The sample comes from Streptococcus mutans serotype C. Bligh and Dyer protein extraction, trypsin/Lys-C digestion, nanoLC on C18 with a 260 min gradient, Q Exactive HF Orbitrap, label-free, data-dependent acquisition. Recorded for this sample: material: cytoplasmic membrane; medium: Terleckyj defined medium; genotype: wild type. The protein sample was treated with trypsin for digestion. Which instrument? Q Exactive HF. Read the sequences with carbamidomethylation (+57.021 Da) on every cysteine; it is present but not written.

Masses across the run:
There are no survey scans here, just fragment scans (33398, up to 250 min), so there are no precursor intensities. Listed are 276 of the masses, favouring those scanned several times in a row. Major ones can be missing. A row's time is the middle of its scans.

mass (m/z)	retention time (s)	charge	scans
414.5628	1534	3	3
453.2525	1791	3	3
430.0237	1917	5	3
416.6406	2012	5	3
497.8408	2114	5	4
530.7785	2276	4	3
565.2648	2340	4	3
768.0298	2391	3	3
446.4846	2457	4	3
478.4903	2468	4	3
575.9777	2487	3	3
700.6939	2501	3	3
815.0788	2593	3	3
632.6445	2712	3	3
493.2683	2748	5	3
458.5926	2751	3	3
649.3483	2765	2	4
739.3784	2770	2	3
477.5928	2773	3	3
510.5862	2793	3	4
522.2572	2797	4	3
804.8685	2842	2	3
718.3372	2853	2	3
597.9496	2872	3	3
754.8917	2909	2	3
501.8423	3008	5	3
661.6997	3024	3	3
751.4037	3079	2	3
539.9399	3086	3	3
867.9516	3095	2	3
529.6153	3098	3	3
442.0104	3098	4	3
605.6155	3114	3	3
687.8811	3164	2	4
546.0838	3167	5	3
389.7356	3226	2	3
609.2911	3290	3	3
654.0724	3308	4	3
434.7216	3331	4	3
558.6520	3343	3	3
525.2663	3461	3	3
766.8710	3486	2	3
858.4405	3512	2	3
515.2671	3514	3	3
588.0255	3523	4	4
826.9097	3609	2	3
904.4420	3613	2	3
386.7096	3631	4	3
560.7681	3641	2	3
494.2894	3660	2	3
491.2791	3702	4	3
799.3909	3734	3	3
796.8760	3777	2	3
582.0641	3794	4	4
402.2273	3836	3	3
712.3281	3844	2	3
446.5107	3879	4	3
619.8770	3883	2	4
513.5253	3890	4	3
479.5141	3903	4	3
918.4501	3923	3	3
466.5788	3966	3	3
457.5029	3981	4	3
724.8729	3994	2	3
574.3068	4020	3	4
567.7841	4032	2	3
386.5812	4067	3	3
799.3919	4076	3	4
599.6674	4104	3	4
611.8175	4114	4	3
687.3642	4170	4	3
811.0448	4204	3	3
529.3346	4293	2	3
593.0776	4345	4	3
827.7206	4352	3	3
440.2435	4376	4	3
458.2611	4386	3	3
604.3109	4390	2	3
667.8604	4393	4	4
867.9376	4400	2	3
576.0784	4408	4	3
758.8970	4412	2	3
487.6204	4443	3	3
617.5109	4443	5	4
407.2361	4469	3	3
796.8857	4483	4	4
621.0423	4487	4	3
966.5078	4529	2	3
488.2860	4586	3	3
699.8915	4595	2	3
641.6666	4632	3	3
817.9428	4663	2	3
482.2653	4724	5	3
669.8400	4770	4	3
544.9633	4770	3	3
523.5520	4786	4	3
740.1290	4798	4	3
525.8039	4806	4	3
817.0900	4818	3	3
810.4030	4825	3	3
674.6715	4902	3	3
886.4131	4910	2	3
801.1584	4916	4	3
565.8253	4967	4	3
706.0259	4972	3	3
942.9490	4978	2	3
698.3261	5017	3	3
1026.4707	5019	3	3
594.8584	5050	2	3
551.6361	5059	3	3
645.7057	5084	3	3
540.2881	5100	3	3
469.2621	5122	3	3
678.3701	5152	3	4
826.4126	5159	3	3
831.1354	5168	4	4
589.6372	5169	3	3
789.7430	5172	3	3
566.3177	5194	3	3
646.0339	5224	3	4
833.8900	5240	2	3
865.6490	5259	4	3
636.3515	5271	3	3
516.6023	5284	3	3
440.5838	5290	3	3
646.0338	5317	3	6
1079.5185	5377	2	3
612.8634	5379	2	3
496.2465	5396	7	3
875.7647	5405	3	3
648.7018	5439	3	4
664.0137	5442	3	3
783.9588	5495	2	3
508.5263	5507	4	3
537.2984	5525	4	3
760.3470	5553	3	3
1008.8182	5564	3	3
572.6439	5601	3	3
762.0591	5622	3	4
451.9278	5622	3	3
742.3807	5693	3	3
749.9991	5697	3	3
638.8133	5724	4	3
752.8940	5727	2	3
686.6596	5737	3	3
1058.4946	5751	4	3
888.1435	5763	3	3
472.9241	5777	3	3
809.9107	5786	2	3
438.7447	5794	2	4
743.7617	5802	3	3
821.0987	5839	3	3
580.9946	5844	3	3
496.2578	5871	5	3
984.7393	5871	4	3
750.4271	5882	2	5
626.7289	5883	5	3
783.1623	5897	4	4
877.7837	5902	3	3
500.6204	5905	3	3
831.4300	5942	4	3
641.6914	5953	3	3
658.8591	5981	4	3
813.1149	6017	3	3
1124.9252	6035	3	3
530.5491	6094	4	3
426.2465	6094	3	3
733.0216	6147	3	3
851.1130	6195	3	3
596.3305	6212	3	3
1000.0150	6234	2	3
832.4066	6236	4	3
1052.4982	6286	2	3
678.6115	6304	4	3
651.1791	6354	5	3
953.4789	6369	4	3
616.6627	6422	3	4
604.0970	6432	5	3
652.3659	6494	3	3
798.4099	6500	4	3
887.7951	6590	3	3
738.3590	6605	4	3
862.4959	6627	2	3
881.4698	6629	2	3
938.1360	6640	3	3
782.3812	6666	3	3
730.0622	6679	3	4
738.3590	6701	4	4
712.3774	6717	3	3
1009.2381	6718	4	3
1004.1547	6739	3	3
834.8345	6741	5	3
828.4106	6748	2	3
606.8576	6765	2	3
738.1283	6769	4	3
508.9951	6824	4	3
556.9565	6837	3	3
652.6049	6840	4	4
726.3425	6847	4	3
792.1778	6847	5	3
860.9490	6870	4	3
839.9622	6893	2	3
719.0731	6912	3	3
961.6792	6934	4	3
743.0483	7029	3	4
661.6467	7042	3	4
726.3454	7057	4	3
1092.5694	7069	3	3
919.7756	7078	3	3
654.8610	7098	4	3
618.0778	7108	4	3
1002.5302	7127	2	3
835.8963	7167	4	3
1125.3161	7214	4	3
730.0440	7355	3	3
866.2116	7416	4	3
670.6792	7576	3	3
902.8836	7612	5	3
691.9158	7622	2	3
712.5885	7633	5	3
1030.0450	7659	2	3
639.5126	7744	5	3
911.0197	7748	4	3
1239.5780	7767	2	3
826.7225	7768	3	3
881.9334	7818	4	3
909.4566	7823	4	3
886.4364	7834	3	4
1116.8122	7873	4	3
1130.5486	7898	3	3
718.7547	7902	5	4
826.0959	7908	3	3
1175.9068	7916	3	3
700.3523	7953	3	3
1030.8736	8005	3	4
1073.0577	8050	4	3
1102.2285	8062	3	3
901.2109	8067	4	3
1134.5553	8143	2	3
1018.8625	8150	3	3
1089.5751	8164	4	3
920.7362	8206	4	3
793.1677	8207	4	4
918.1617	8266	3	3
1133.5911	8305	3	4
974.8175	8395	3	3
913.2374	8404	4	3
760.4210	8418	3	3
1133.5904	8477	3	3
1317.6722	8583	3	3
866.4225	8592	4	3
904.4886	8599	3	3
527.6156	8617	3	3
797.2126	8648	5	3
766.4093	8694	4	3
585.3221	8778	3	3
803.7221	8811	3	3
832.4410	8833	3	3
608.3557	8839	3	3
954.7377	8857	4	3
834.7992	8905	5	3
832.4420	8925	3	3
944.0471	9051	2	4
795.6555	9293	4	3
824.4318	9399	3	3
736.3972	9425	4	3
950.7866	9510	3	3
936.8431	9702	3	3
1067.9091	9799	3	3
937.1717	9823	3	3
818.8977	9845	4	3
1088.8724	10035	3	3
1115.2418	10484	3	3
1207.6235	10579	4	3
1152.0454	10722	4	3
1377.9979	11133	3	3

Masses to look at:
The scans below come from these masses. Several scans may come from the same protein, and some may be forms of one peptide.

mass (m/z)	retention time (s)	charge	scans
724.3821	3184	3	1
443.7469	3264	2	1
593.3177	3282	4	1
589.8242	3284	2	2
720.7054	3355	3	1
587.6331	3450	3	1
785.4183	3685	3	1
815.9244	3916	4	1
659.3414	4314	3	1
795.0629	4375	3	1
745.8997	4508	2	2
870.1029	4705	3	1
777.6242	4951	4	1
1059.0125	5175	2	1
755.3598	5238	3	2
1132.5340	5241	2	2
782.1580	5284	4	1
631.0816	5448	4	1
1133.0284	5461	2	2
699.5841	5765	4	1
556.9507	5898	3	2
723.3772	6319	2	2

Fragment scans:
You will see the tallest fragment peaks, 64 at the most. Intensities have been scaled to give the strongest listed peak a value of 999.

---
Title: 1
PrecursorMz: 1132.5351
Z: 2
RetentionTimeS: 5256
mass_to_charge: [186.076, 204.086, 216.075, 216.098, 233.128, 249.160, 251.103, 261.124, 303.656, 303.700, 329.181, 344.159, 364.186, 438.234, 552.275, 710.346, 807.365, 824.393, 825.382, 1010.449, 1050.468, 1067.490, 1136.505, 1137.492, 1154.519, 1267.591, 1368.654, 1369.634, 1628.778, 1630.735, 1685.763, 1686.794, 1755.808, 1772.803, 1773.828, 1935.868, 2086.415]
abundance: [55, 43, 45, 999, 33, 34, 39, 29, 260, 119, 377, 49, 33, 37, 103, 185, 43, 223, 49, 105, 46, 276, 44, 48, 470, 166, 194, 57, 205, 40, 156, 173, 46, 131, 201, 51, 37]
Top hit: SQIYSGPYTLSGWNGTNGSFK, secure
Source protein: Oligopeptide ABC transporter, substrate-binding protein OppA (oppA, Q8DW25)
Fragment assignments:
y(4)+ 438.234
y(5)+ 552.275
y(7)+ 710.346
y(8)+ 824.393
y(10)+ 1067.490
y(11)+ 1154.519
y(12)+ 1267.591
y(13)+ 1368.654
y(15)+ 1628.778
y(17)+ 1772.803
y(18)+ 1935.868
b(2)+ 216.098
b(3)+ 329.181
y(3)-NH3+ 364.186
y(8)-NH3+ 807.365
y(10)-NH3+ 1050.468
y(11)-H2O+ 1136.505
y(11)-NH3+ 1137.492
y(17)-NH3+ 1755.808
PY-CO internal 233.128
YS internal 251.103
PY internal 261.124

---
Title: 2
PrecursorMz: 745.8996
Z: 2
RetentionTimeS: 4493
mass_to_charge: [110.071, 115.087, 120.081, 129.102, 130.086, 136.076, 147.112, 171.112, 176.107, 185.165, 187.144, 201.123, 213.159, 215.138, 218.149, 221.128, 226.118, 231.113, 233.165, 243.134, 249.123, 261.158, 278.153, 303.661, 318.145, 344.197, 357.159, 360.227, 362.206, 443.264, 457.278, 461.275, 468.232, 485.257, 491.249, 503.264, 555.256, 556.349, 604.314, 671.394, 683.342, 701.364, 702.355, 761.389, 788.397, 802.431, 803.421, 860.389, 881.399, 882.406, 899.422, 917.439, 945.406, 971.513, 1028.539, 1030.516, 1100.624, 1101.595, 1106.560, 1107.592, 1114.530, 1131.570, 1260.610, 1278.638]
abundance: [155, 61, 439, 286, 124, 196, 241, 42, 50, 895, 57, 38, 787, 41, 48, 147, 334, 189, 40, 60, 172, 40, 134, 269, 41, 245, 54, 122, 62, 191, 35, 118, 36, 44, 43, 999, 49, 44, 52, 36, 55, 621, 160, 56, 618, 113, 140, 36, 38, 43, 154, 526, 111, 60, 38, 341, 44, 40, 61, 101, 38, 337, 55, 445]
Top hit: VIFTLESPTPQMK, secure
Source protein: Oligopeptide ABC transporter, substrate-binding protein OppA (oppA, Q8DW25)
Fragment assignments:
y(1)+ 147.112
y(2)+ 278.153
y(4)+ 503.264
y(5)+ 604.314
y(6)+ 701.364
y(7)+ 788.397
y(8)+ 917.439
y(9)+ 1030.516
y(10)+ 1131.570
y(11)+ 1278.638
b(2)+ 213.159
b(3)+ 360.227
b(4)+ 461.275
y(1)-H2O+ 129.102
y(1)-NH3+ 130.086
y(4)-H2O+ 485.257
y(8)-H2O+ 899.422
b(4)-H2O+ 443.264
b(5)-H2O+ 556.349
a(2)+ 185.165
TL-CO internal 187.144
TL internal 215.138
FT-CO internal 221.128
PQ internal 226.118
FT-H2O internal 231.113
IF-CO internal 233.165
LE internal 243.134
FT internal 249.123
IF internal 261.158
IFT-H2O internal 344.197
PQM internal 357.159
IFT internal 362.206
FTLE internal 491.249
PTPQM internal 555.256
immonium F 120.081

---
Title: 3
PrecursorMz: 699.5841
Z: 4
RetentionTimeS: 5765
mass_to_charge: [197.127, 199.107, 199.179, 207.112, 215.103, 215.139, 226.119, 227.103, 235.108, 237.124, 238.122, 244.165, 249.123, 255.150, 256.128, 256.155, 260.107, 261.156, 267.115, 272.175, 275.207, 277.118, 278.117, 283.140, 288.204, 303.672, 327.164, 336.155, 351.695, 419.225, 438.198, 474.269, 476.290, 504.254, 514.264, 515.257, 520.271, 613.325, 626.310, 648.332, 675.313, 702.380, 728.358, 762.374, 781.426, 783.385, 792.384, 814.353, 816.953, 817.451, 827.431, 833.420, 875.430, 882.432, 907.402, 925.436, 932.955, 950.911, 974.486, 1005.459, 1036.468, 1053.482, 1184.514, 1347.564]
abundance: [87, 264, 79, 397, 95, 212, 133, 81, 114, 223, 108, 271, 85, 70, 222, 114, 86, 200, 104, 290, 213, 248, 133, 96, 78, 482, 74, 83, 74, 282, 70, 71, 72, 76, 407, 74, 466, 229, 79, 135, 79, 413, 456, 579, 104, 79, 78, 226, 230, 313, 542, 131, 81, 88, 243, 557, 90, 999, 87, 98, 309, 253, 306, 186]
Top hit: GNKDVVDVFEATTAYMQYNQTGTNK with an M+1 precursor, secure
Source protein: Oligopeptide ABC transporter, substrate-binding protein OppA (oppA, Q8DW25)
Fragment assignments:
y(2)+ 261.156
y(4)+ 419.225
y(5)+ 520.271
y(6)+ 648.332
y(7)+ 762.374
y(8)+ 925.436
y(9)+ 1053.482
b(5)+ 514.264
b(6)+ 613.325
b(7)+ 728.358
b(8)+ 827.431
b(9)+ 974.486
y(9)-NH3+ 1036.468
b(3)-NH3+ 283.140
b(5)-NH3++ 249.123
a(3)+ 272.175
TAY internal 336.155

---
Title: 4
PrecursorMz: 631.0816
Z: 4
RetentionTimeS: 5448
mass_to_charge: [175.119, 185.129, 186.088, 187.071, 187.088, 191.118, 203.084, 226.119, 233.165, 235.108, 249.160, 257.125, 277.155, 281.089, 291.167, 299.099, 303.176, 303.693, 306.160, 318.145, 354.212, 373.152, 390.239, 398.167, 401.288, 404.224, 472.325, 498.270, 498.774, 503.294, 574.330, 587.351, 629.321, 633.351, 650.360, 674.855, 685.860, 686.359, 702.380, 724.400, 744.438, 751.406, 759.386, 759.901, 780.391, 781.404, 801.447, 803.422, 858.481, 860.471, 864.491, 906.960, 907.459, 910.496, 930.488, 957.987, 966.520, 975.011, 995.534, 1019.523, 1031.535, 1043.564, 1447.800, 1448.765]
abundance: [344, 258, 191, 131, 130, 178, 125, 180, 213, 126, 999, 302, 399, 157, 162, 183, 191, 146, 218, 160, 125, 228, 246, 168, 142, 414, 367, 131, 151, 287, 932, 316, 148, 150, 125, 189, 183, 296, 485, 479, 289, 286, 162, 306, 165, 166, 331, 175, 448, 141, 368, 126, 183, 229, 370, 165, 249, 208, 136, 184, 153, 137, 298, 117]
Top hit: YLLAFTSFMPQKQSFVDKVGSK, probable
Source protein: Oligopeptide ABC transporter, substrate-binding protein OppA (oppA, Q8DW25)
Fragment assignments:
y(3)+ 291.167
y(6)+ 633.351
y(9)+ 966.520
y(13)+ 1447.800
y(13)++ 724.400
y(16)++ 906.960
b(2)+ 277.155
b(3)+ 390.239
y(14)-NH3++ 781.404
a(2)+ 249.160
PQK internal 354.212
y(16)++ isotope 907.459
Likely co-fragmented peptide: GEWFLFDHNGIAVTGAR [z=3] - y(1)+ 175.119, b(2)+ 187.071, y(3)+ 303.176, b(3)+ 373.152, y(4)+ 404.224, y(5)+ 503.294, y(6)+ 574.330, y(8)+ 744.438, y(9)+ 858.481, y(10)+ 995.534

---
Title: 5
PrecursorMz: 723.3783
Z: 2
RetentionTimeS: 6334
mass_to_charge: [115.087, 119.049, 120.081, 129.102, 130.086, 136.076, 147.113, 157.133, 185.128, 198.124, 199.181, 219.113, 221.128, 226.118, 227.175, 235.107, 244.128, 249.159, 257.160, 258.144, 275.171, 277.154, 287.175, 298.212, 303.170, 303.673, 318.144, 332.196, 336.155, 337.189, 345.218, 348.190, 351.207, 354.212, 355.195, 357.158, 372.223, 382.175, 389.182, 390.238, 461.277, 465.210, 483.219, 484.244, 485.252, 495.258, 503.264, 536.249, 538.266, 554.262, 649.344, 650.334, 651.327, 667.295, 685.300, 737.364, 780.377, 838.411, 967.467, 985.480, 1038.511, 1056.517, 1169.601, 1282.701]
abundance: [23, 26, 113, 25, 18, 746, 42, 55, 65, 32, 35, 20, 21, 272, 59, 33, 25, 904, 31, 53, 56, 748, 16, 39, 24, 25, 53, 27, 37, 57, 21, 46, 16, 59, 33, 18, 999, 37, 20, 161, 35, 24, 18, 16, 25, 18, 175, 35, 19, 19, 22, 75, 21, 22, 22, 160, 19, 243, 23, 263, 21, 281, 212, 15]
Top hit: YLLAFTSFMPQK, secure
Source protein: Oligopeptide ABC transporter, substrate-binding protein OppA (oppA, Q8DW25)
Fragment assignments:
y(1)+ 147.113
y(2)+ 275.171
y(3)+ 372.223
y(4)+ 503.264
y(5)+ 650.334
y(6)+ 737.364
y(7)+ 838.411
y(8)+ 985.480
y(9)+ 1056.517
y(10)+ 1169.601
b(2)+ 277.154
b(3)+ 390.238
b(4)+ 461.277
y(1)-H2O+ 129.102
y(1)-NH3+ 130.086
y(2)-H2O+ 257.160
y(2)-NH3+ 258.144
y(3)-H2O+ 354.212
y(3)-NH3+ 355.195
y(4)-H2O+ 485.252
y(8)-H2O+ 967.467
y(8)-H2O++ 484.244
y(9)-H2O+ 1038.511
a(2)+ 249.159
LA-CO internal 157.133
LA internal 185.128
PQ-CO internal 198.124
LL-CO internal 199.181
AF internal 219.113
PQ internal 226.118
LL internal 227.175
SF internal 235.107
LLA internal 298.212
FTS-H2O internal 318.144
LAF internal 332.196
FTS internal 336.155
MPQ internal 357.158
immonium F 120.081
immonium Y 136.076

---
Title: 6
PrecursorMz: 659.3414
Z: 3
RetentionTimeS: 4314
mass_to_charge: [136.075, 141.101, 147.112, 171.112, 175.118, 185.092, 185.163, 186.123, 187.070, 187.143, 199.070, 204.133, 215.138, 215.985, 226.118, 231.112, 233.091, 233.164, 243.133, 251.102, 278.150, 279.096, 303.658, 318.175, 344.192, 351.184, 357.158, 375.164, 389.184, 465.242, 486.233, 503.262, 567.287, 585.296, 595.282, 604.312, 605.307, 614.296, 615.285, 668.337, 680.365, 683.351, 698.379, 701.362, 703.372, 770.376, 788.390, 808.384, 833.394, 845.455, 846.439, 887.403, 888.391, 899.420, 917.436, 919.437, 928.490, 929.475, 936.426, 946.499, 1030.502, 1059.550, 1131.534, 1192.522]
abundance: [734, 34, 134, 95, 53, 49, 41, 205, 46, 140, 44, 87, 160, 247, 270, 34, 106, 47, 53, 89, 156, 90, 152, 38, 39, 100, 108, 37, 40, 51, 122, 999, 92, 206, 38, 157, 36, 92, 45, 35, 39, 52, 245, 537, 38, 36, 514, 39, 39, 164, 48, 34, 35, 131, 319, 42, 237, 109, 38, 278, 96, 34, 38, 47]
Compared with scan 2, the neutral mass is about 485.22 Da heavier. Shared peaks include that scan's y(1)+, y(2)+, y(4)+, y(5)+, y(6)+, y(7)+ and y(8)+. Moved by the same mass: scan 2's b(2)+ to 698.379 (b(7)+ here), b(3)+ to 845.455 (b(8)+ here), b(4)+ to 946.499 (b(9)+ here).
Top hit: ADGNKVIFTLESPTPQMK, secure
Source protein: Oligopeptide ABC transporter, substrate-binding protein OppA (oppA, Q8DW25)
Fragment assignments:
y(1)+ 147.112
y(2)+ 278.150
y(4)+ 503.262
y(5)+ 604.312
y(6)+ 701.362
y(6)++ 351.184
y(7)+ 788.390
y(8)+ 917.436
b(2)+ 187.070
b(5)+ 486.233
b(6)+ 585.296
b(7)+ 698.379
b(8)+ 845.455
b(9)+ 946.499
y(3)-NH3+ 389.184
y(6)-H2O+ 683.351
y(7)-H2O+ 770.376
y(8)-H2O+ 899.420
b(6)-H2O+ 567.287
b(7)-H2O+ 680.365
b(9)-H2O+ 928.490
b(9)-NH3+ 929.475
b(9)-NH3++ 465.242
SP internal 185.092
TL-CO internal 187.143
TL internal 215.138
PQ internal 226.118
LE internal 243.133
PQM internal 357.158

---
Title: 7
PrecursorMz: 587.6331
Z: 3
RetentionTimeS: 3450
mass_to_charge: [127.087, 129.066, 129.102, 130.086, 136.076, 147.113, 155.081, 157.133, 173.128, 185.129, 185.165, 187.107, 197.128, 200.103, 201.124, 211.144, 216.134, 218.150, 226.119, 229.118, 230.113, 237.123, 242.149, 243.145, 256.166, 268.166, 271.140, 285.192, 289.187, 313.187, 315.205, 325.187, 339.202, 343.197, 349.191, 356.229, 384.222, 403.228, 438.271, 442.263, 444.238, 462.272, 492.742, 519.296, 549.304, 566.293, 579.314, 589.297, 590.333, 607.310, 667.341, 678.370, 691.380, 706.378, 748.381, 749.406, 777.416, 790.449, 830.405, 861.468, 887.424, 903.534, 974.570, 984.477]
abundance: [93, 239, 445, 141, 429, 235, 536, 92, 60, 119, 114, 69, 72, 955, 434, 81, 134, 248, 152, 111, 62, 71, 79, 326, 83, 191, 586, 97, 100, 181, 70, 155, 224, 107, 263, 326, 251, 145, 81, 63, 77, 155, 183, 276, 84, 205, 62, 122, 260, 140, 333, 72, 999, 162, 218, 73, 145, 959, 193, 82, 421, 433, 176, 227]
Top hit: DLSKYVAPGYTYNAAK, secure
Source protein: Oligopeptide ABC transporter, substrate-binding protein OppA (oppA, Q8DW25)
Fragment assignments:
y(1)+ 147.113
y(2)+ 218.150
y(3)+ 289.187
y(4)+ 403.228
y(5)+ 566.293
y(6)+ 667.341
y(7)+ 830.405
y(8)+ 887.424
y(9)+ 984.477
y(9)++ 492.742
b(2)+ 229.118
b(5)+ 607.310
b(6)+ 706.378
b(7)+ 777.416
y(1)-H2O+ 129.102
y(1)-NH3+ 130.086
b(5)-H2O+ 589.297
a(2)+ 201.124
a(5)+ 579.314
APG internal 226.119
VAP internal 268.166
VAPG internal 325.187
immonium Y 136.076
Likely co-fragmented peptide: AGAALVTAGLMAK [z=2] - b(2)+ 129.066, b(3)+ 200.103, b(4)+ 271.140, y(3)+ 349.191, b(5)+ 384.222, y(4)+ 462.272, y(5)+ 519.296, y(6)+ 590.333, y(7)+ 691.380, y(8)+ 790.449, y(9)+ 903.534, y(10)+ 974.570

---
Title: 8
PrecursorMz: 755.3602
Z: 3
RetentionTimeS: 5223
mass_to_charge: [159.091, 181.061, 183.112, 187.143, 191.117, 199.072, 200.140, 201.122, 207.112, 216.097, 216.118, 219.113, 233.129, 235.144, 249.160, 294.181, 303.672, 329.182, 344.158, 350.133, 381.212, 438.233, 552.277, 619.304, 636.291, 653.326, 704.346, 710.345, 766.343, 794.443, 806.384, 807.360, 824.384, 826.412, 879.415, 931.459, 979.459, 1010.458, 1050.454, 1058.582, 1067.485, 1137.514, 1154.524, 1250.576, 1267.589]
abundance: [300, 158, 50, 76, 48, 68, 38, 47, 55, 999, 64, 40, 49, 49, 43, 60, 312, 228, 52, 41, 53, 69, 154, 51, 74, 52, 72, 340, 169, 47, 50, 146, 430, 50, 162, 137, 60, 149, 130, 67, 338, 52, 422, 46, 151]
Same neutral mass as scan 1, in a different charge state. The peaks in common include that scan's b(3)+, y(4)+, y(5)+, y(7)+, y(8)+, y(10)+, y(11)+ and y(12)+.
Top hit: SQIYSGPYTLSGWNGTNGSFK, secure
Source protein: Oligopeptide ABC transporter, substrate-binding protein OppA (oppA, Q8DW25)
Fragment assignments:
y(2)+ 294.181
y(3)+ 381.212
y(4)+ 438.233
y(5)+ 552.277
y(6)+ 653.326
y(7)+ 710.345
y(8)+ 824.384
y(9)+ 1010.458
y(10)+ 1067.485
y(11)+ 1154.524
y(12)+ 1267.589
b(2)+ 216.097
b(3)+ 329.182
b(6)+ 636.291
y(8)-H2O+ 806.384
y(8)-NH3+ 807.360
y(10)-NH3+ 1050.454
y(12)-NH3+ 1250.576
b(2)-NH3+ 199.072
b(9)-H2O+ 979.459
LS-H2O internal 183.112
LS internal 201.122
PYTLSG internal 619.304
immonium W 159.091

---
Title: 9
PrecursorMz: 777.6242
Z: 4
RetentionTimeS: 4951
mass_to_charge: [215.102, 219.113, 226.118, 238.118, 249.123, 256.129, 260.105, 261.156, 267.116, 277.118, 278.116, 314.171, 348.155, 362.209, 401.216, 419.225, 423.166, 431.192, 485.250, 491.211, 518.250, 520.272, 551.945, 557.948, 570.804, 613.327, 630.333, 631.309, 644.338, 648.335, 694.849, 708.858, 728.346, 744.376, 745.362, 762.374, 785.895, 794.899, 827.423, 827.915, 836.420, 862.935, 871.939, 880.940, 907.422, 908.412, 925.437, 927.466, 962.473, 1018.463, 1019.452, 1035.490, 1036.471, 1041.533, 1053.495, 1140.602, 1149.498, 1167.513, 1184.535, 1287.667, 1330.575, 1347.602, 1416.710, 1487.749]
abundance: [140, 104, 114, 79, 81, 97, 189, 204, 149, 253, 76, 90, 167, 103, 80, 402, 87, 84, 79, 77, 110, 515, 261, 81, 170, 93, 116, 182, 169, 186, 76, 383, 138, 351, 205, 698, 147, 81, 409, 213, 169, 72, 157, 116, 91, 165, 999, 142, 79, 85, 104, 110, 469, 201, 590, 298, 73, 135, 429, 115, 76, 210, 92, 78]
Top hit: ANKGNKDVVDVFEATTAYMQYNQTGTNK, secure
Source protein: Oligopeptide ABC transporter, substrate-binding protein OppA (oppA, Q8DW25)
Fragment assignments:
y(2)+ 261.156
y(4)+ 419.225
y(5)+ 520.272
y(6)+ 648.335
y(7)+ 762.374
y(8)+ 925.437
y(9)+ 1053.495
y(10)+ 1184.535
y(11)+ 1347.602
b(5)+ 485.250
b(10)+ 1041.533
b(11)+ 1140.602
b(11)++ 570.804
b(12)+ 1287.667
b(12)++ 644.338
b(13)+ 1416.710
b(13)++ 708.858
b(14)+ 1487.749
b(14)++ 744.376
b(15)++ 794.899
b(17)++ 880.940
b(18)++ 962.473
b(20)+++ 728.346
y(4)-H2O+ 401.216
y(6)-NH3+ 631.309
y(8)-H2O+ 907.422
y(8)-NH3+ 908.412
y(9)-H2O+ 1035.490
y(9)-NH3+ 1036.471
y(9)-H2O++ 518.250
y(10)-NH3+ 1167.513
y(11)-NH3+ 1330.575
b(15)-H2O++ 785.895
b(16)-H2O++ 836.420
b(17)-H2O++ 871.939
DV internal 215.102
FE-CO internal 249.123
MQ internal 260.105
FE internal 277.118
YN internal 278.116
DVV internal 314.171
FEA internal 348.155
DVFE internal 491.211

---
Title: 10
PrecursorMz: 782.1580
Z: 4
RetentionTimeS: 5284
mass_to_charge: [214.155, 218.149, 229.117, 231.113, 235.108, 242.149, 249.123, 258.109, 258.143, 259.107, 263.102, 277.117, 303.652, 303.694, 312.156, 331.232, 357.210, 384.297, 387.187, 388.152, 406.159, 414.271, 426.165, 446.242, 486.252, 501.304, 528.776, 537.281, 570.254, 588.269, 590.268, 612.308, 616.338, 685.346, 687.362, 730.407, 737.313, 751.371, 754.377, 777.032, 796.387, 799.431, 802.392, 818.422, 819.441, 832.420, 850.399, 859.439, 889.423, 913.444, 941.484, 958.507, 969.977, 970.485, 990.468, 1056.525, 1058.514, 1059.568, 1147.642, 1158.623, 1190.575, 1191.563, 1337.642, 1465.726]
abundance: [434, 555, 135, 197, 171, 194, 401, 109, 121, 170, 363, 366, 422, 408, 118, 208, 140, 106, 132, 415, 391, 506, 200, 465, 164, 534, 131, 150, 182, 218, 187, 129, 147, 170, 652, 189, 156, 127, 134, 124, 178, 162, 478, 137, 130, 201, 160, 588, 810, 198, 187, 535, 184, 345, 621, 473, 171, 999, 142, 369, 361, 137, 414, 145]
Top hit: QLFKEGLQEIGETSVKFTVTSDADSPVAK with an M+1 precursor, secure
Source protein: Oligopeptide ABC transporter, substrate-binding protein OppA (oppA, Q8DW25)
Fragment assignments:
y(2)+ 218.149
y(4)+ 414.271
y(5)+ 501.304
y(6)+ 616.338
y(7)+ 687.362
y(8)+ 802.392
y(9)+ 889.423
y(10)+ 990.468
y(12)+ 1190.575
y(13)+ 1337.642
y(14)+ 1465.726
y(18)++ 941.484
y(19)++ 969.977
b(2)+ 242.149
b(9)++ 537.281
b(7)-NH3+ 799.431
b(9)-NH3+ 1056.525
b(9)-NH3++ 528.776
b(19)-NH3++ 1059.568
a(2)+ 214.155
FT-H2O internal 231.113
FT internal 249.123
QE internal 258.109
KE internal 258.143
y(19)++ isotope 970.485

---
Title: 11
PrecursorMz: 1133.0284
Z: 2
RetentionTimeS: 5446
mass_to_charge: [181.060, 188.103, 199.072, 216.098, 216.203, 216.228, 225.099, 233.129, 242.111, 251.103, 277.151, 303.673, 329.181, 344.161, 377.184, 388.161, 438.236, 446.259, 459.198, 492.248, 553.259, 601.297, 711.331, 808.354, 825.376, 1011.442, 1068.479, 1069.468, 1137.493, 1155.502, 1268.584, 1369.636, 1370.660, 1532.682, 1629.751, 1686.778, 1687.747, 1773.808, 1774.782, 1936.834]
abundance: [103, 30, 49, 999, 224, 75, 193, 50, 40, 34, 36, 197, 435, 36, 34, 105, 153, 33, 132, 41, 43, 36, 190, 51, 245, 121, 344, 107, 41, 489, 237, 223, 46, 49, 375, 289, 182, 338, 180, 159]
Compared with scan 8, the neutral mass is about 0.98 Da heavier. The peaks in common include that scan's b(2)+, b(3)+ and y(4)+. Moved by the same mass: scan 8's y(5)+ to 553.259, y(7)+ to 711.331, y(8)+ to 825.376, y(9)+ to 1011.442, y(10)+ to 1068.479.
Top hit: SQIYSGPYTLSGWNGTN[Deamidated]GSFK, secure
Source protein: Oligopeptide ABC transporter, substrate-binding protein OppA (oppA, Q8DW25)
Fragment assignments:
y(4)+ 438.236
y(5)+ 553.259
y(7)+ 711.331
y(8)+ 825.376
y(9)+ 1011.442
y(10)+ 1068.479
y(11)+ 1155.502
y(12)+ 1268.584
y(13)+ 1369.636
y(14)+ 1532.682
y(15)+ 1629.751
y(16)+ 1686.778
y(17)+ 1773.808
y(18)+ 1936.834
b(2)+ 216.098
b(3)+ 329.181
b(4)+ 492.248
y(2)-NH3+ 277.151
y(8)-NH3+ 808.354
y(11)-H2O+ 1137.493
b(2)-NH3+ 199.072
a(2)+ 188.103
SGP internal 242.111
YS internal 251.103
WNGT internal 459.198

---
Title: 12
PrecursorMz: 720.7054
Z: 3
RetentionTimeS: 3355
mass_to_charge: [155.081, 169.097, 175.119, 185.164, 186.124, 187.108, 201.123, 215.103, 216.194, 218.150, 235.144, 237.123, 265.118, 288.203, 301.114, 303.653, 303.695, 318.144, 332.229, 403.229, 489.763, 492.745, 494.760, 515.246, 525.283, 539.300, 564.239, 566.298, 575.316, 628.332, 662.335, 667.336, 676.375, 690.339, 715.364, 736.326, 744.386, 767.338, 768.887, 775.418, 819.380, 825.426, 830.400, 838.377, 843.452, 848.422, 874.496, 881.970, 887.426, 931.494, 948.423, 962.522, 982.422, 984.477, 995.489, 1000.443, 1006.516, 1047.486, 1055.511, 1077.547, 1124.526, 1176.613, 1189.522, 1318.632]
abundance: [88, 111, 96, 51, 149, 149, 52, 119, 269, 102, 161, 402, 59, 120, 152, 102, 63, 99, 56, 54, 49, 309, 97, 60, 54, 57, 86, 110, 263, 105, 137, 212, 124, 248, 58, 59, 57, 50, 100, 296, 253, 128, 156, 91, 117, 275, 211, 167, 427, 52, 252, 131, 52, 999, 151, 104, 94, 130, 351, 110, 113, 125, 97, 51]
Against scan 7, the neutral mass is about 399.22 Da heavier. The peaks in common include that scan's y(2)+, y(4)+, y(5)+, y(6)+, y(7)+, y(8)+, y(9)+ and y(9)++. Shifted by that mass: that scan's b(2)+ to 628.332 (b(6)+ here), b(5)+ to 1006.516 (b(9)+ here), b(7)+ to 1176.613 (b(11)+ here).
Top hit: VDGKDLSKYVAPGYTYNAAK, secure
Source protein: Oligopeptide ABC transporter, substrate-binding protein OppA (oppA, Q8DW25)
Fragment assignments:
y(2)+ 218.150
y(4)+ 403.229
y(5)+ 566.298
y(6)+ 667.336
y(7)+ 830.400
y(8)+ 887.426
y(9)+ 984.477
y(9)++ 492.745
y(10)+ 1055.511
b(2)+ 215.103
b(5)+ 515.246
b(6)+ 628.332
b(7)+ 715.364
b(8)+ 843.452
b(9)+ 1006.516
b(11)+ 1176.613
y(2)-NH3+ 201.123
b(9)-H2O++ 494.760
a(2)+ 187.108
PGY internal 318.144

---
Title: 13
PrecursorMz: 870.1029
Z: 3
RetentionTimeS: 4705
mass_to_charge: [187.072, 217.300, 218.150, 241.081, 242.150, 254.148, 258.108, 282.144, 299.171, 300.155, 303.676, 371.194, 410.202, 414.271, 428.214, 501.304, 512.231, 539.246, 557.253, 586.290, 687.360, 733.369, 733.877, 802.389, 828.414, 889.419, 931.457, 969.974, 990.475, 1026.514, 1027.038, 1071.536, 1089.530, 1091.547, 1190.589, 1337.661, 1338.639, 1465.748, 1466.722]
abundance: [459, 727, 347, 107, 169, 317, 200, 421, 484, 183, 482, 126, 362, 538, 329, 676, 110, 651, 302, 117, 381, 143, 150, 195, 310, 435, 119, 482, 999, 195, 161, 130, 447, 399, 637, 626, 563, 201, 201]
Top hit: EGLQEIGETSVKFTVTSDADSPVAK, secure
Source protein: Oligopeptide ABC transporter, substrate-binding protein OppA (oppA, Q8DW25)
Fragment assignments:
y(2)+ 218.150
y(4)+ 414.271
y(5)+ 501.304
y(7)+ 687.360
y(8)+ 802.389
y(9)+ 889.419
y(10)+ 990.475
y(11)+ 1089.530
y(12)+ 1190.589
y(13)+ 1337.661
y(14)+ 1465.748
y(14)++ 733.369
y(19)++ 969.974
y(20)++ 1026.514
b(2)+ 187.072
b(3)+ 300.155
b(4)+ 428.214
b(5)+ 557.253
y(5)-H2O++ 242.150
y(11)-H2O+ 1071.536
b(3)-H2O+ 282.144
b(4)-H2O+ 410.202
b(5)-H2O+ 539.246
QE internal 258.108
GLQ internal 299.171
LQE internal 371.194
y(14)++ isotope 733.877

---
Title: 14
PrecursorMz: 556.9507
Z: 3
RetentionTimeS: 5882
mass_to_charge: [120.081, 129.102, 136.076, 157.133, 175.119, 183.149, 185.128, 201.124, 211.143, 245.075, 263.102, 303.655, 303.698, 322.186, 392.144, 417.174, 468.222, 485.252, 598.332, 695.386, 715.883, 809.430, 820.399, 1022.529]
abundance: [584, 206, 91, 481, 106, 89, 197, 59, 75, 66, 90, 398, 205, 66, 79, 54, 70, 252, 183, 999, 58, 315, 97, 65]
Top hit: ALFDEANVNPIYFR, secure
Source protein: Oligopeptide ABC transporter, substrate-binding protein OppA (oppA, Q8DW25)
Fragment assignments:
y(1)+ 175.119
y(2)+ 322.186
y(3)+ 485.252
y(4)+ 598.332
y(5)+ 695.386
y(6)+ 809.430
y(8)+ 1022.529
b(2)+ 185.128
y(3)-NH3+ 468.222
a(2)+ 157.133
PI-CO internal 183.149
PI internal 211.143
DE internal 245.075
FD internal 263.102
FDE internal 392.144
immonium F 120.081
immonium Y 136.076

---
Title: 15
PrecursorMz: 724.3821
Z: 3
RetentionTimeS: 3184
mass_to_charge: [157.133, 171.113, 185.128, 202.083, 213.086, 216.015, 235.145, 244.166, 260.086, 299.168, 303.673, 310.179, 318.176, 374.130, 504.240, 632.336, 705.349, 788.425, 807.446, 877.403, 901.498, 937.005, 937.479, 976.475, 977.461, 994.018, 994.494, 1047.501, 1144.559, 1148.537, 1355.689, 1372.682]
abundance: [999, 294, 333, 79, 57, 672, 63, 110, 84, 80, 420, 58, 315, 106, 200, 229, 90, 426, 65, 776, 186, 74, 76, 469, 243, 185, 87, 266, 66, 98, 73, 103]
Top hit: AINSGDIKDLNELGVKADGNK, probable
Source protein: Oligopeptide ABC transporter, substrate-binding protein OppA (oppA, Q8DW25)
Fragment assignments:
y(3)+ 318.176
y(5)+ 504.240
y(6)+ 632.336
y(8)+ 788.425
y(9)+ 901.498
y(15)++ 807.446
y(19)++ 994.018
b(2)+ 185.128
b(3)+ 299.168
y(13)-NH3+ 1355.689
a(2)+ 157.133
LG internal 171.113
NS internal 202.083
SGD internal 260.086
NSGD internal 374.130

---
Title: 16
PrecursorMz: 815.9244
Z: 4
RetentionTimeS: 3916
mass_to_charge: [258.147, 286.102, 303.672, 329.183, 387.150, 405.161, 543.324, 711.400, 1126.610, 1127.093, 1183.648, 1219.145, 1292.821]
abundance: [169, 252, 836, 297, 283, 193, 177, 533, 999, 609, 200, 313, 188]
Top hit: STDTYSGIAIGNSGSNLLRVDDKGKPAPDLAK, uncertain
Source protein: Oligopeptide ABC transporter, substrate-binding protein OppA (oppA, Q8DW25), if the peptide is right
Fragment assignments:
y(5)+ 543.324
y(7)+ 711.400
y(22)++ 1126.610
b(4)+ 405.161
b(3)-H2O+ 286.102
b(4)-H2O+ 387.150
SGI internal 258.147
SGIA internal 329.183

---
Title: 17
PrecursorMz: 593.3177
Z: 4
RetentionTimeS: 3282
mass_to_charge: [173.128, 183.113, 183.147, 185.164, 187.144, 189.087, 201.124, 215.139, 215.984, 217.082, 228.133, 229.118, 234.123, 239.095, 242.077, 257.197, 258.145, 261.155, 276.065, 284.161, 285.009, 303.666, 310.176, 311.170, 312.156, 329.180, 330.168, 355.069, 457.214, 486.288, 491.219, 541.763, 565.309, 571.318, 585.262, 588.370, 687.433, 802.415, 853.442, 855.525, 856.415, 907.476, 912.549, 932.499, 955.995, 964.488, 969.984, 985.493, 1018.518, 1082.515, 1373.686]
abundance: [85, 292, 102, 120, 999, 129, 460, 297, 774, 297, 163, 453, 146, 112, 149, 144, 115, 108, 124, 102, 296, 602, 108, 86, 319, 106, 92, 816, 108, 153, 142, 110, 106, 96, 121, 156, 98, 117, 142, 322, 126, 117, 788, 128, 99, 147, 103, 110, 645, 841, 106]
Top hit: IDTINFQTVKKPETAVQM[Oxidation]YK, favoured; alternatively INTINFQTVKKPETAVQM[Oxidation]YK with an M+1 precursor, outside chance
More than one sequence is compatible with the scan.
Source protein: Oligopeptide ABC transporter, substrate-binding protein OppA (oppA, Q8DW25), if the peptide is right
Fragment assignments for the leading candidate:
y(2)+ 310.176
y(3)+ 457.214
y(4)+ 585.262
y(7)+ 856.415
y(9)+ 1082.515
y(9)++ 541.763
y(15)++ 907.476
y(16)++ 964.488
b(2)+ 229.118
b(3)+ 330.168
y(9)-CH4SO+ 1018.518
y(16)-CH4SO++ 932.499
y(16)-NH3++ 955.995
b(3)-H2O+ 312.156
a(2)+ 201.124
TIN-H2O internal 311.170
TIN internal 329.180

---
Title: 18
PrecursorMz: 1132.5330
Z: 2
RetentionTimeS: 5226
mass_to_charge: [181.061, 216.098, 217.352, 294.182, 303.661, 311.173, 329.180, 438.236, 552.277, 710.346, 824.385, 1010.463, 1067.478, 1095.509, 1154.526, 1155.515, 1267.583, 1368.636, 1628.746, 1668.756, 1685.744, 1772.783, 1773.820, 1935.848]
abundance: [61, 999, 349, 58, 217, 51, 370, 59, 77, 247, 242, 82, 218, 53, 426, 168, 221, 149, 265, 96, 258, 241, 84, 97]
Same precursor as scan 1. The peaks in common include that scan's y(8)+, y(10)+, y(11)+, y(12)+, y(13)+, y(15)+, y(17)+ and y(18)+.
Top hit: SQIYSGPYTLSGWNGTNGSFK, secure
Source protein: Oligopeptide ABC transporter, substrate-binding protein OppA (oppA, Q8DW25)
Fragment assignments:
y(2)+ 294.182
y(4)+ 438.236
y(5)+ 552.277
y(7)+ 710.346
y(8)+ 824.385
y(9)+ 1010.463
y(10)+ 1067.478
y(11)+ 1154.526
y(12)+ 1267.583
y(13)+ 1368.636
y(15)+ 1628.746
y(17)+ 1772.783
y(18)+ 1935.848
b(2)+ 216.098
b(3)+ 329.180
y(16)-NH3+ 1668.756
b(3)-H2O+ 311.173

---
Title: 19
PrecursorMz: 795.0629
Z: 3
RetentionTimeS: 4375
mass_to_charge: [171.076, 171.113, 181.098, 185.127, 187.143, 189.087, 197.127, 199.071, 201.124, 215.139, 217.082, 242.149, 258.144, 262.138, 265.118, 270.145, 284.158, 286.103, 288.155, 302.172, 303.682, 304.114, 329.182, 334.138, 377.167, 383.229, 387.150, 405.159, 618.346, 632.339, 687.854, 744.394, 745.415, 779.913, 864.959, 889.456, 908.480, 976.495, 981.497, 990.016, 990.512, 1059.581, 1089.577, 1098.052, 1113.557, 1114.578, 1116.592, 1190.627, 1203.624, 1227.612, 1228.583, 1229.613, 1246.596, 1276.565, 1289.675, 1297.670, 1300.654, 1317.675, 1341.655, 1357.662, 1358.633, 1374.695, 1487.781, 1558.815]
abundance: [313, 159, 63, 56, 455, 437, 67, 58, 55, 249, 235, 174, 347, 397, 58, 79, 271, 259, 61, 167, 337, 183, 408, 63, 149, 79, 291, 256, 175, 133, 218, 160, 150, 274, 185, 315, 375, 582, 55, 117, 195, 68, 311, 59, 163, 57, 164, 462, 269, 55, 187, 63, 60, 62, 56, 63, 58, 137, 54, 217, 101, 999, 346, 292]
Top hit: STDTYSGIAIGNSGSNLLRVDDK, secure
Source protein: Oligopeptide ABC transporter, substrate-binding protein OppA (oppA, Q8DW25)
Fragment assignments:
y(2)+ 262.138
y(3)+ 377.167
y(5)+ 632.339
y(6)+ 745.415
y(9)+ 1059.581
y(10)+ 1116.592
y(11)+ 1203.624
y(12)+ 1317.675
y(13)+ 1374.695
y(13)++ 687.854
y(14)+ 1487.781
y(14)++ 744.394
y(15)+ 1558.815
y(15)++ 779.913
y(17)++ 864.959
y(18)++ 908.480
y(19)++ 990.016
y(21)++ 1098.052
b(2)+ 189.087
b(3)+ 304.114
b(4)+ 405.159
y(12)-NH3+ 1300.654
y(13)-NH3+ 1357.662
y(19)-NH3++ 981.497
b(2)-H2O+ 171.076
b(3)-H2O+ 286.103
b(4)-H2O+ 387.150
GI internal 171.113
IA internal 185.127
TD-H2O internal 199.071
TD internal 217.082
GIA internal 242.149
SGI internal 258.144
TY internal 265.118
SGIA internal 329.182
y(19)++ isotope 990.512
Likely co-fragmented peptide: TISVTLSGVDGATEIK [z=2] - b(2)+ 215.139, b(3)+ 302.172, y(6)+ 618.346, y(9)+ 889.456, y(10)+ 976.495, y(11)+ 1089.577, y(12)+ 1190.627

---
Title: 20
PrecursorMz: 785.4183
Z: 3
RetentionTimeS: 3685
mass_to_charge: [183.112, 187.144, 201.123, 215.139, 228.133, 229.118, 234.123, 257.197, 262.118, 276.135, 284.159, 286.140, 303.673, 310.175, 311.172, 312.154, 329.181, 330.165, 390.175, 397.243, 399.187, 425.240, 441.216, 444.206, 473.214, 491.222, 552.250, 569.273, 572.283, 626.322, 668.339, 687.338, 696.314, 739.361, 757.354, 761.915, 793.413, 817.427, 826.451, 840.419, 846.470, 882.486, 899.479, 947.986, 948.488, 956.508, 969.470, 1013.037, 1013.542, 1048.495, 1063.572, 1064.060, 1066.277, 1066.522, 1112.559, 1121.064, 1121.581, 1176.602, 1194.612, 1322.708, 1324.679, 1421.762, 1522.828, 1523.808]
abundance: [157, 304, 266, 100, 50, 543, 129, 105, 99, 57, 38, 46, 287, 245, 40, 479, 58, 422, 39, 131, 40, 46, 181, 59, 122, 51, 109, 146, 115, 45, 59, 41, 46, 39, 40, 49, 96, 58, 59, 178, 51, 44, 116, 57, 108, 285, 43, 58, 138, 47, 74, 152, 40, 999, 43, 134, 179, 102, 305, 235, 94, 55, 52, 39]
Top hit: IDTINFQTVKKPETAVQMYK, secure
Source protein: Oligopeptide ABC transporter, substrate-binding protein OppA (oppA, Q8DW25)
Fragment assignments:
y(2)+ 310.175
y(3)+ 441.216
y(4)+ 569.273
y(5)+ 668.339
y(7)+ 840.419
y(8)+ 969.470
y(9)+ 1066.522
y(10)+ 1194.612
y(11)+ 1322.708
y(12)+ 1421.762
y(13)+ 1522.828
y(13)++ 761.915
y(15)++ 899.479
y(16)++ 956.508
y(17)++ 1013.037
y(18)++ 1063.572
b(2)+ 229.118
b(3)+ 330.165
y(4)-NH3+ 552.250
y(10)-H2O+ 1176.602
y(14)-NH3++ 817.427
y(16)-NH3++ 947.986
y(19)-NH3++ 1112.559
b(3)-H2O+ 312.154
b(4)-H2O+ 425.240
b(6)-NH3+ 687.338
a(2)+ 201.123
TI-CO internal 187.144
TI internal 215.139
IN internal 228.133
NF-CO internal 234.123
KK internal 257.197
NF internal 262.118
FQ internal 276.135
TIN-H2O internal 311.172
TIN internal 329.181
NFQ internal 390.175
PETA internal 399.187
DTIN internal 444.206
NFQT internal 491.222
y(16)-NH3++ isotope 948.488
y(17)++ isotope 1013.542

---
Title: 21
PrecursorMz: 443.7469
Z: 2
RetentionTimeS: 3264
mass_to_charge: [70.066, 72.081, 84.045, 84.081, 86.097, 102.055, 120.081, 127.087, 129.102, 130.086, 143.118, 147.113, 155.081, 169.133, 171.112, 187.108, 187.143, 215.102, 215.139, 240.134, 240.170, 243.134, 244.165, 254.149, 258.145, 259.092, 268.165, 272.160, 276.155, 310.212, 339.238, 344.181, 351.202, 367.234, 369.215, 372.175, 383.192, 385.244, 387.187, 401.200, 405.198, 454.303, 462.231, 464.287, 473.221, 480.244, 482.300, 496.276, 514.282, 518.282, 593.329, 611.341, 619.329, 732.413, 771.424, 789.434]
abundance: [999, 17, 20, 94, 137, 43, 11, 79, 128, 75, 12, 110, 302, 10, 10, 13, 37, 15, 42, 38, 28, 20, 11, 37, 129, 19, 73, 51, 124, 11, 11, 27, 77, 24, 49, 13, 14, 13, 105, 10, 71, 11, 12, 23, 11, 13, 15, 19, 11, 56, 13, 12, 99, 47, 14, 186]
Top hit: PGLTIEEK, secure
Source protein: Oligopeptide ABC transporter, substrate-binding protein OppA (oppA, Q8DW25)
Fragment assignments:
y(1)+ 147.113
y(2)+ 276.155
y(3)+ 405.198
y(4)+ 518.282
y(5)+ 619.329
y(6)+ 732.413
y(7)+ 789.434
b(2)+ 155.081
b(3)+ 268.165
b(4)+ 369.215
b(5)+ 482.300
b(6)+ 611.341
y(1)-H2O+ 129.102
y(1)-NH3+ 130.086
y(2)-H2O+ 258.145
y(3)-H2O+ 387.187
y(7)-H2O+ 771.424
b(4)-H2O+ 351.202
b(5)-H2O+ 464.287
b(6)-H2O+ 593.329
a(2)+ 127.087
a(3)+ 240.170
a(5)+ 454.303
GL-CO internal 143.118
GL internal 171.112
LT-CO internal 187.143
LT internal 215.139
IE internal 243.134
GLT-H2O internal 254.149
EE internal 259.092
GLT internal 272.160
TIE internal 344.181
IEE internal 372.175
GLTI internal 385.244
TIEE internal 473.221
immonium P 70.066
immonium E-H2O 84.045
immonium K-NH3 84.081
immonium L/I 86.097
immonium E 102.055

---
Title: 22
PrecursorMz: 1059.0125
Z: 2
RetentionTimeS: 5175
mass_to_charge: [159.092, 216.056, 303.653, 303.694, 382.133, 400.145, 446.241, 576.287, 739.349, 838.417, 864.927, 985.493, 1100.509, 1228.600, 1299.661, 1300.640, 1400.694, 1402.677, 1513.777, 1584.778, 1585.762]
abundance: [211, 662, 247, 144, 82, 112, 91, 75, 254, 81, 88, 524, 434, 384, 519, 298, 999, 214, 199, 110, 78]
Top hit: WSDGSAITAKDFVYSWQR, secure
Source protein: Oligopeptide ABC transporter, substrate-binding protein OppA (oppA, Q8DW25)
Fragment assignments:
y(4)+ 576.287
y(5)+ 739.349
y(6)+ 838.417
y(7)+ 985.493
y(8)+ 1100.509
y(9)+ 1228.600
y(10)+ 1299.661
y(11)+ 1400.694
y(12)+ 1513.777
y(15)++ 864.927
immonium W 159.092

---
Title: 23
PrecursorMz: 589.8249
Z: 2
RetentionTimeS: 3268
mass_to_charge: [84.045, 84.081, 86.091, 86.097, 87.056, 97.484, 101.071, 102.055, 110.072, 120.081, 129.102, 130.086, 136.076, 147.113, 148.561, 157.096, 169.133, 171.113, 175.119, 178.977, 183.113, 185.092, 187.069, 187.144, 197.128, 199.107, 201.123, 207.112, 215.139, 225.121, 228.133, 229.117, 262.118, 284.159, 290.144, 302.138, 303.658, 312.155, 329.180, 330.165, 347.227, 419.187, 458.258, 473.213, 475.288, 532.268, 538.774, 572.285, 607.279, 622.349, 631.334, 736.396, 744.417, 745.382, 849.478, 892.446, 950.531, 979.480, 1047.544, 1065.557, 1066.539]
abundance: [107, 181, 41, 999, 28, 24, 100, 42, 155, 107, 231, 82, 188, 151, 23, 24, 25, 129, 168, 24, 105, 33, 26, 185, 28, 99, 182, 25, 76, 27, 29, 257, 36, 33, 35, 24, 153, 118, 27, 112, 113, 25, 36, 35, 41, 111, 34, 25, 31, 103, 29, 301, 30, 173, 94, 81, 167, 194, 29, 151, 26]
Against scan 20, the neutral mass is about 1175.60 Da lighter. The peaks in common include scan 20's b(2)+ and b(3)+. Shifted by that mass: scan 20's y(11)+ to 147.113 (y(1)+ here), y(13)+ to 347.227 (y(3)+ here).
Top hit: IDTINFQTVK, secure
Source protein: Oligopeptide ABC transporter, substrate-binding protein OppA (oppA, Q8DW25)
Fragment assignments:
y(1)+ 147.113
y(3)+ 347.227
y(4)+ 475.288
y(5)+ 622.349
y(6)+ 736.396
y(7)+ 849.478
y(8)+ 950.531
y(9)+ 1065.557
b(2)+ 229.117
b(3)+ 330.165
y(1)-H2O+ 129.102
y(1)-NH3+ 130.086
y(4)-NH3+ 458.258
y(9)-H2O+ 1047.544
b(3)-H2O+ 312.155
a(2)+ 201.123
TI-CO internal 187.144
TI-H2O internal 197.128
TI internal 215.139
IN internal 228.133
NF internal 262.118
TIN internal 329.180
immonium Q-NH3 84.045
immonium K-NH3 84.081
immonium L/I 86.097
immonium N 87.056
immonium Q 101.071
immonium F 120.081
Likely co-fragmented peptide: TPSFNVIEDR [z=2] - y(1)+ 175.119, b(2)+ 199.107, y(2)+ 290.144, y(3)+ 419.187, y(4)+ 532.268, y(6)+ 745.382, y(7)+ 892.446, y(8)+ 979.480

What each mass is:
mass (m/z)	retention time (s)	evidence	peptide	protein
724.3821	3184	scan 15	AINSGDIKDLNELGVKADGNK	oppA
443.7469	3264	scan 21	PGLTIEEK	oppA
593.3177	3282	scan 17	IDTINFQTVKKPETAVQM[Oxidation]YK (uncertain)	oppA, if the peptide is right
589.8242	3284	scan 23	IDTINFQTVK	oppA
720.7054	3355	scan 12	VDGKDLSKYVAPGYTYNAAK	oppA
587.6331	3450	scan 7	DLSKYVAPGYTYNAAK	oppA
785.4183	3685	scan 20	IDTINFQTVKKPETAVQMYK	oppA
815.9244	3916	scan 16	STDTYSGIAIGNSGSNLLRVDDKGKPAPDLAK (uncertain)	oppA, if the peptide is right
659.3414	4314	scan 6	ADGNKVIFTLESPTPQMK	oppA
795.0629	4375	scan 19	STDTYSGIAIGNSGSNLLRVDDK	oppA
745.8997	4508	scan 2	VIFTLESPTPQMK	oppA
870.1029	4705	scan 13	EGLQEIGETSVKFTVTSDADSPVAK	oppA
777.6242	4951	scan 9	ANKGNKDVVDVFEATTAYMQYNQTGTNK	oppA
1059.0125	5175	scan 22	WSDGSAITAKDFVYSWQR	oppA
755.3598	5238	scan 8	SQIYSGPYTLSGWNGTNGSFK	oppA
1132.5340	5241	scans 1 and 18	SQIYSGPYTLSGWNGTNGSFK	oppA
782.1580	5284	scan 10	QLFKEGLQEIGETSVKFTVTSDADSPVAK with an M+1 precursor	oppA
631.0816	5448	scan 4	YLLAFTSFMPQKQSFVDKVGSK	oppA
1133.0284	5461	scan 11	SQIYSGPYTLSGWNGTN[Deamidated]GSFK	oppA
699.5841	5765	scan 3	GNKDVVDVFEATTAYMQYNQTGTNK with an M+1 precursor	oppA
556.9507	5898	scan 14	ALFDEANVNPIYFR	oppA
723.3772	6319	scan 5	YLLAFTSFMPQK	oppA

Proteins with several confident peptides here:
- Scans 1, 2, 3, 4, 5, 6, 7, 8, 9, 10, 11, 12, 13, 14, 15, 18, 19, 20, 21, 22 and 23: 18 peptides of Oligopeptide ABC transporter, substrate-binding protein OppA (oppA, Q8DW25). These scans cover residues 56-78, 108-125, 149-204, 211-231, 246-265, 283-310, 353-372, 375-403, 418-425 and 506-519 of its 549 residues. Scans 16 and 17 may belong here too.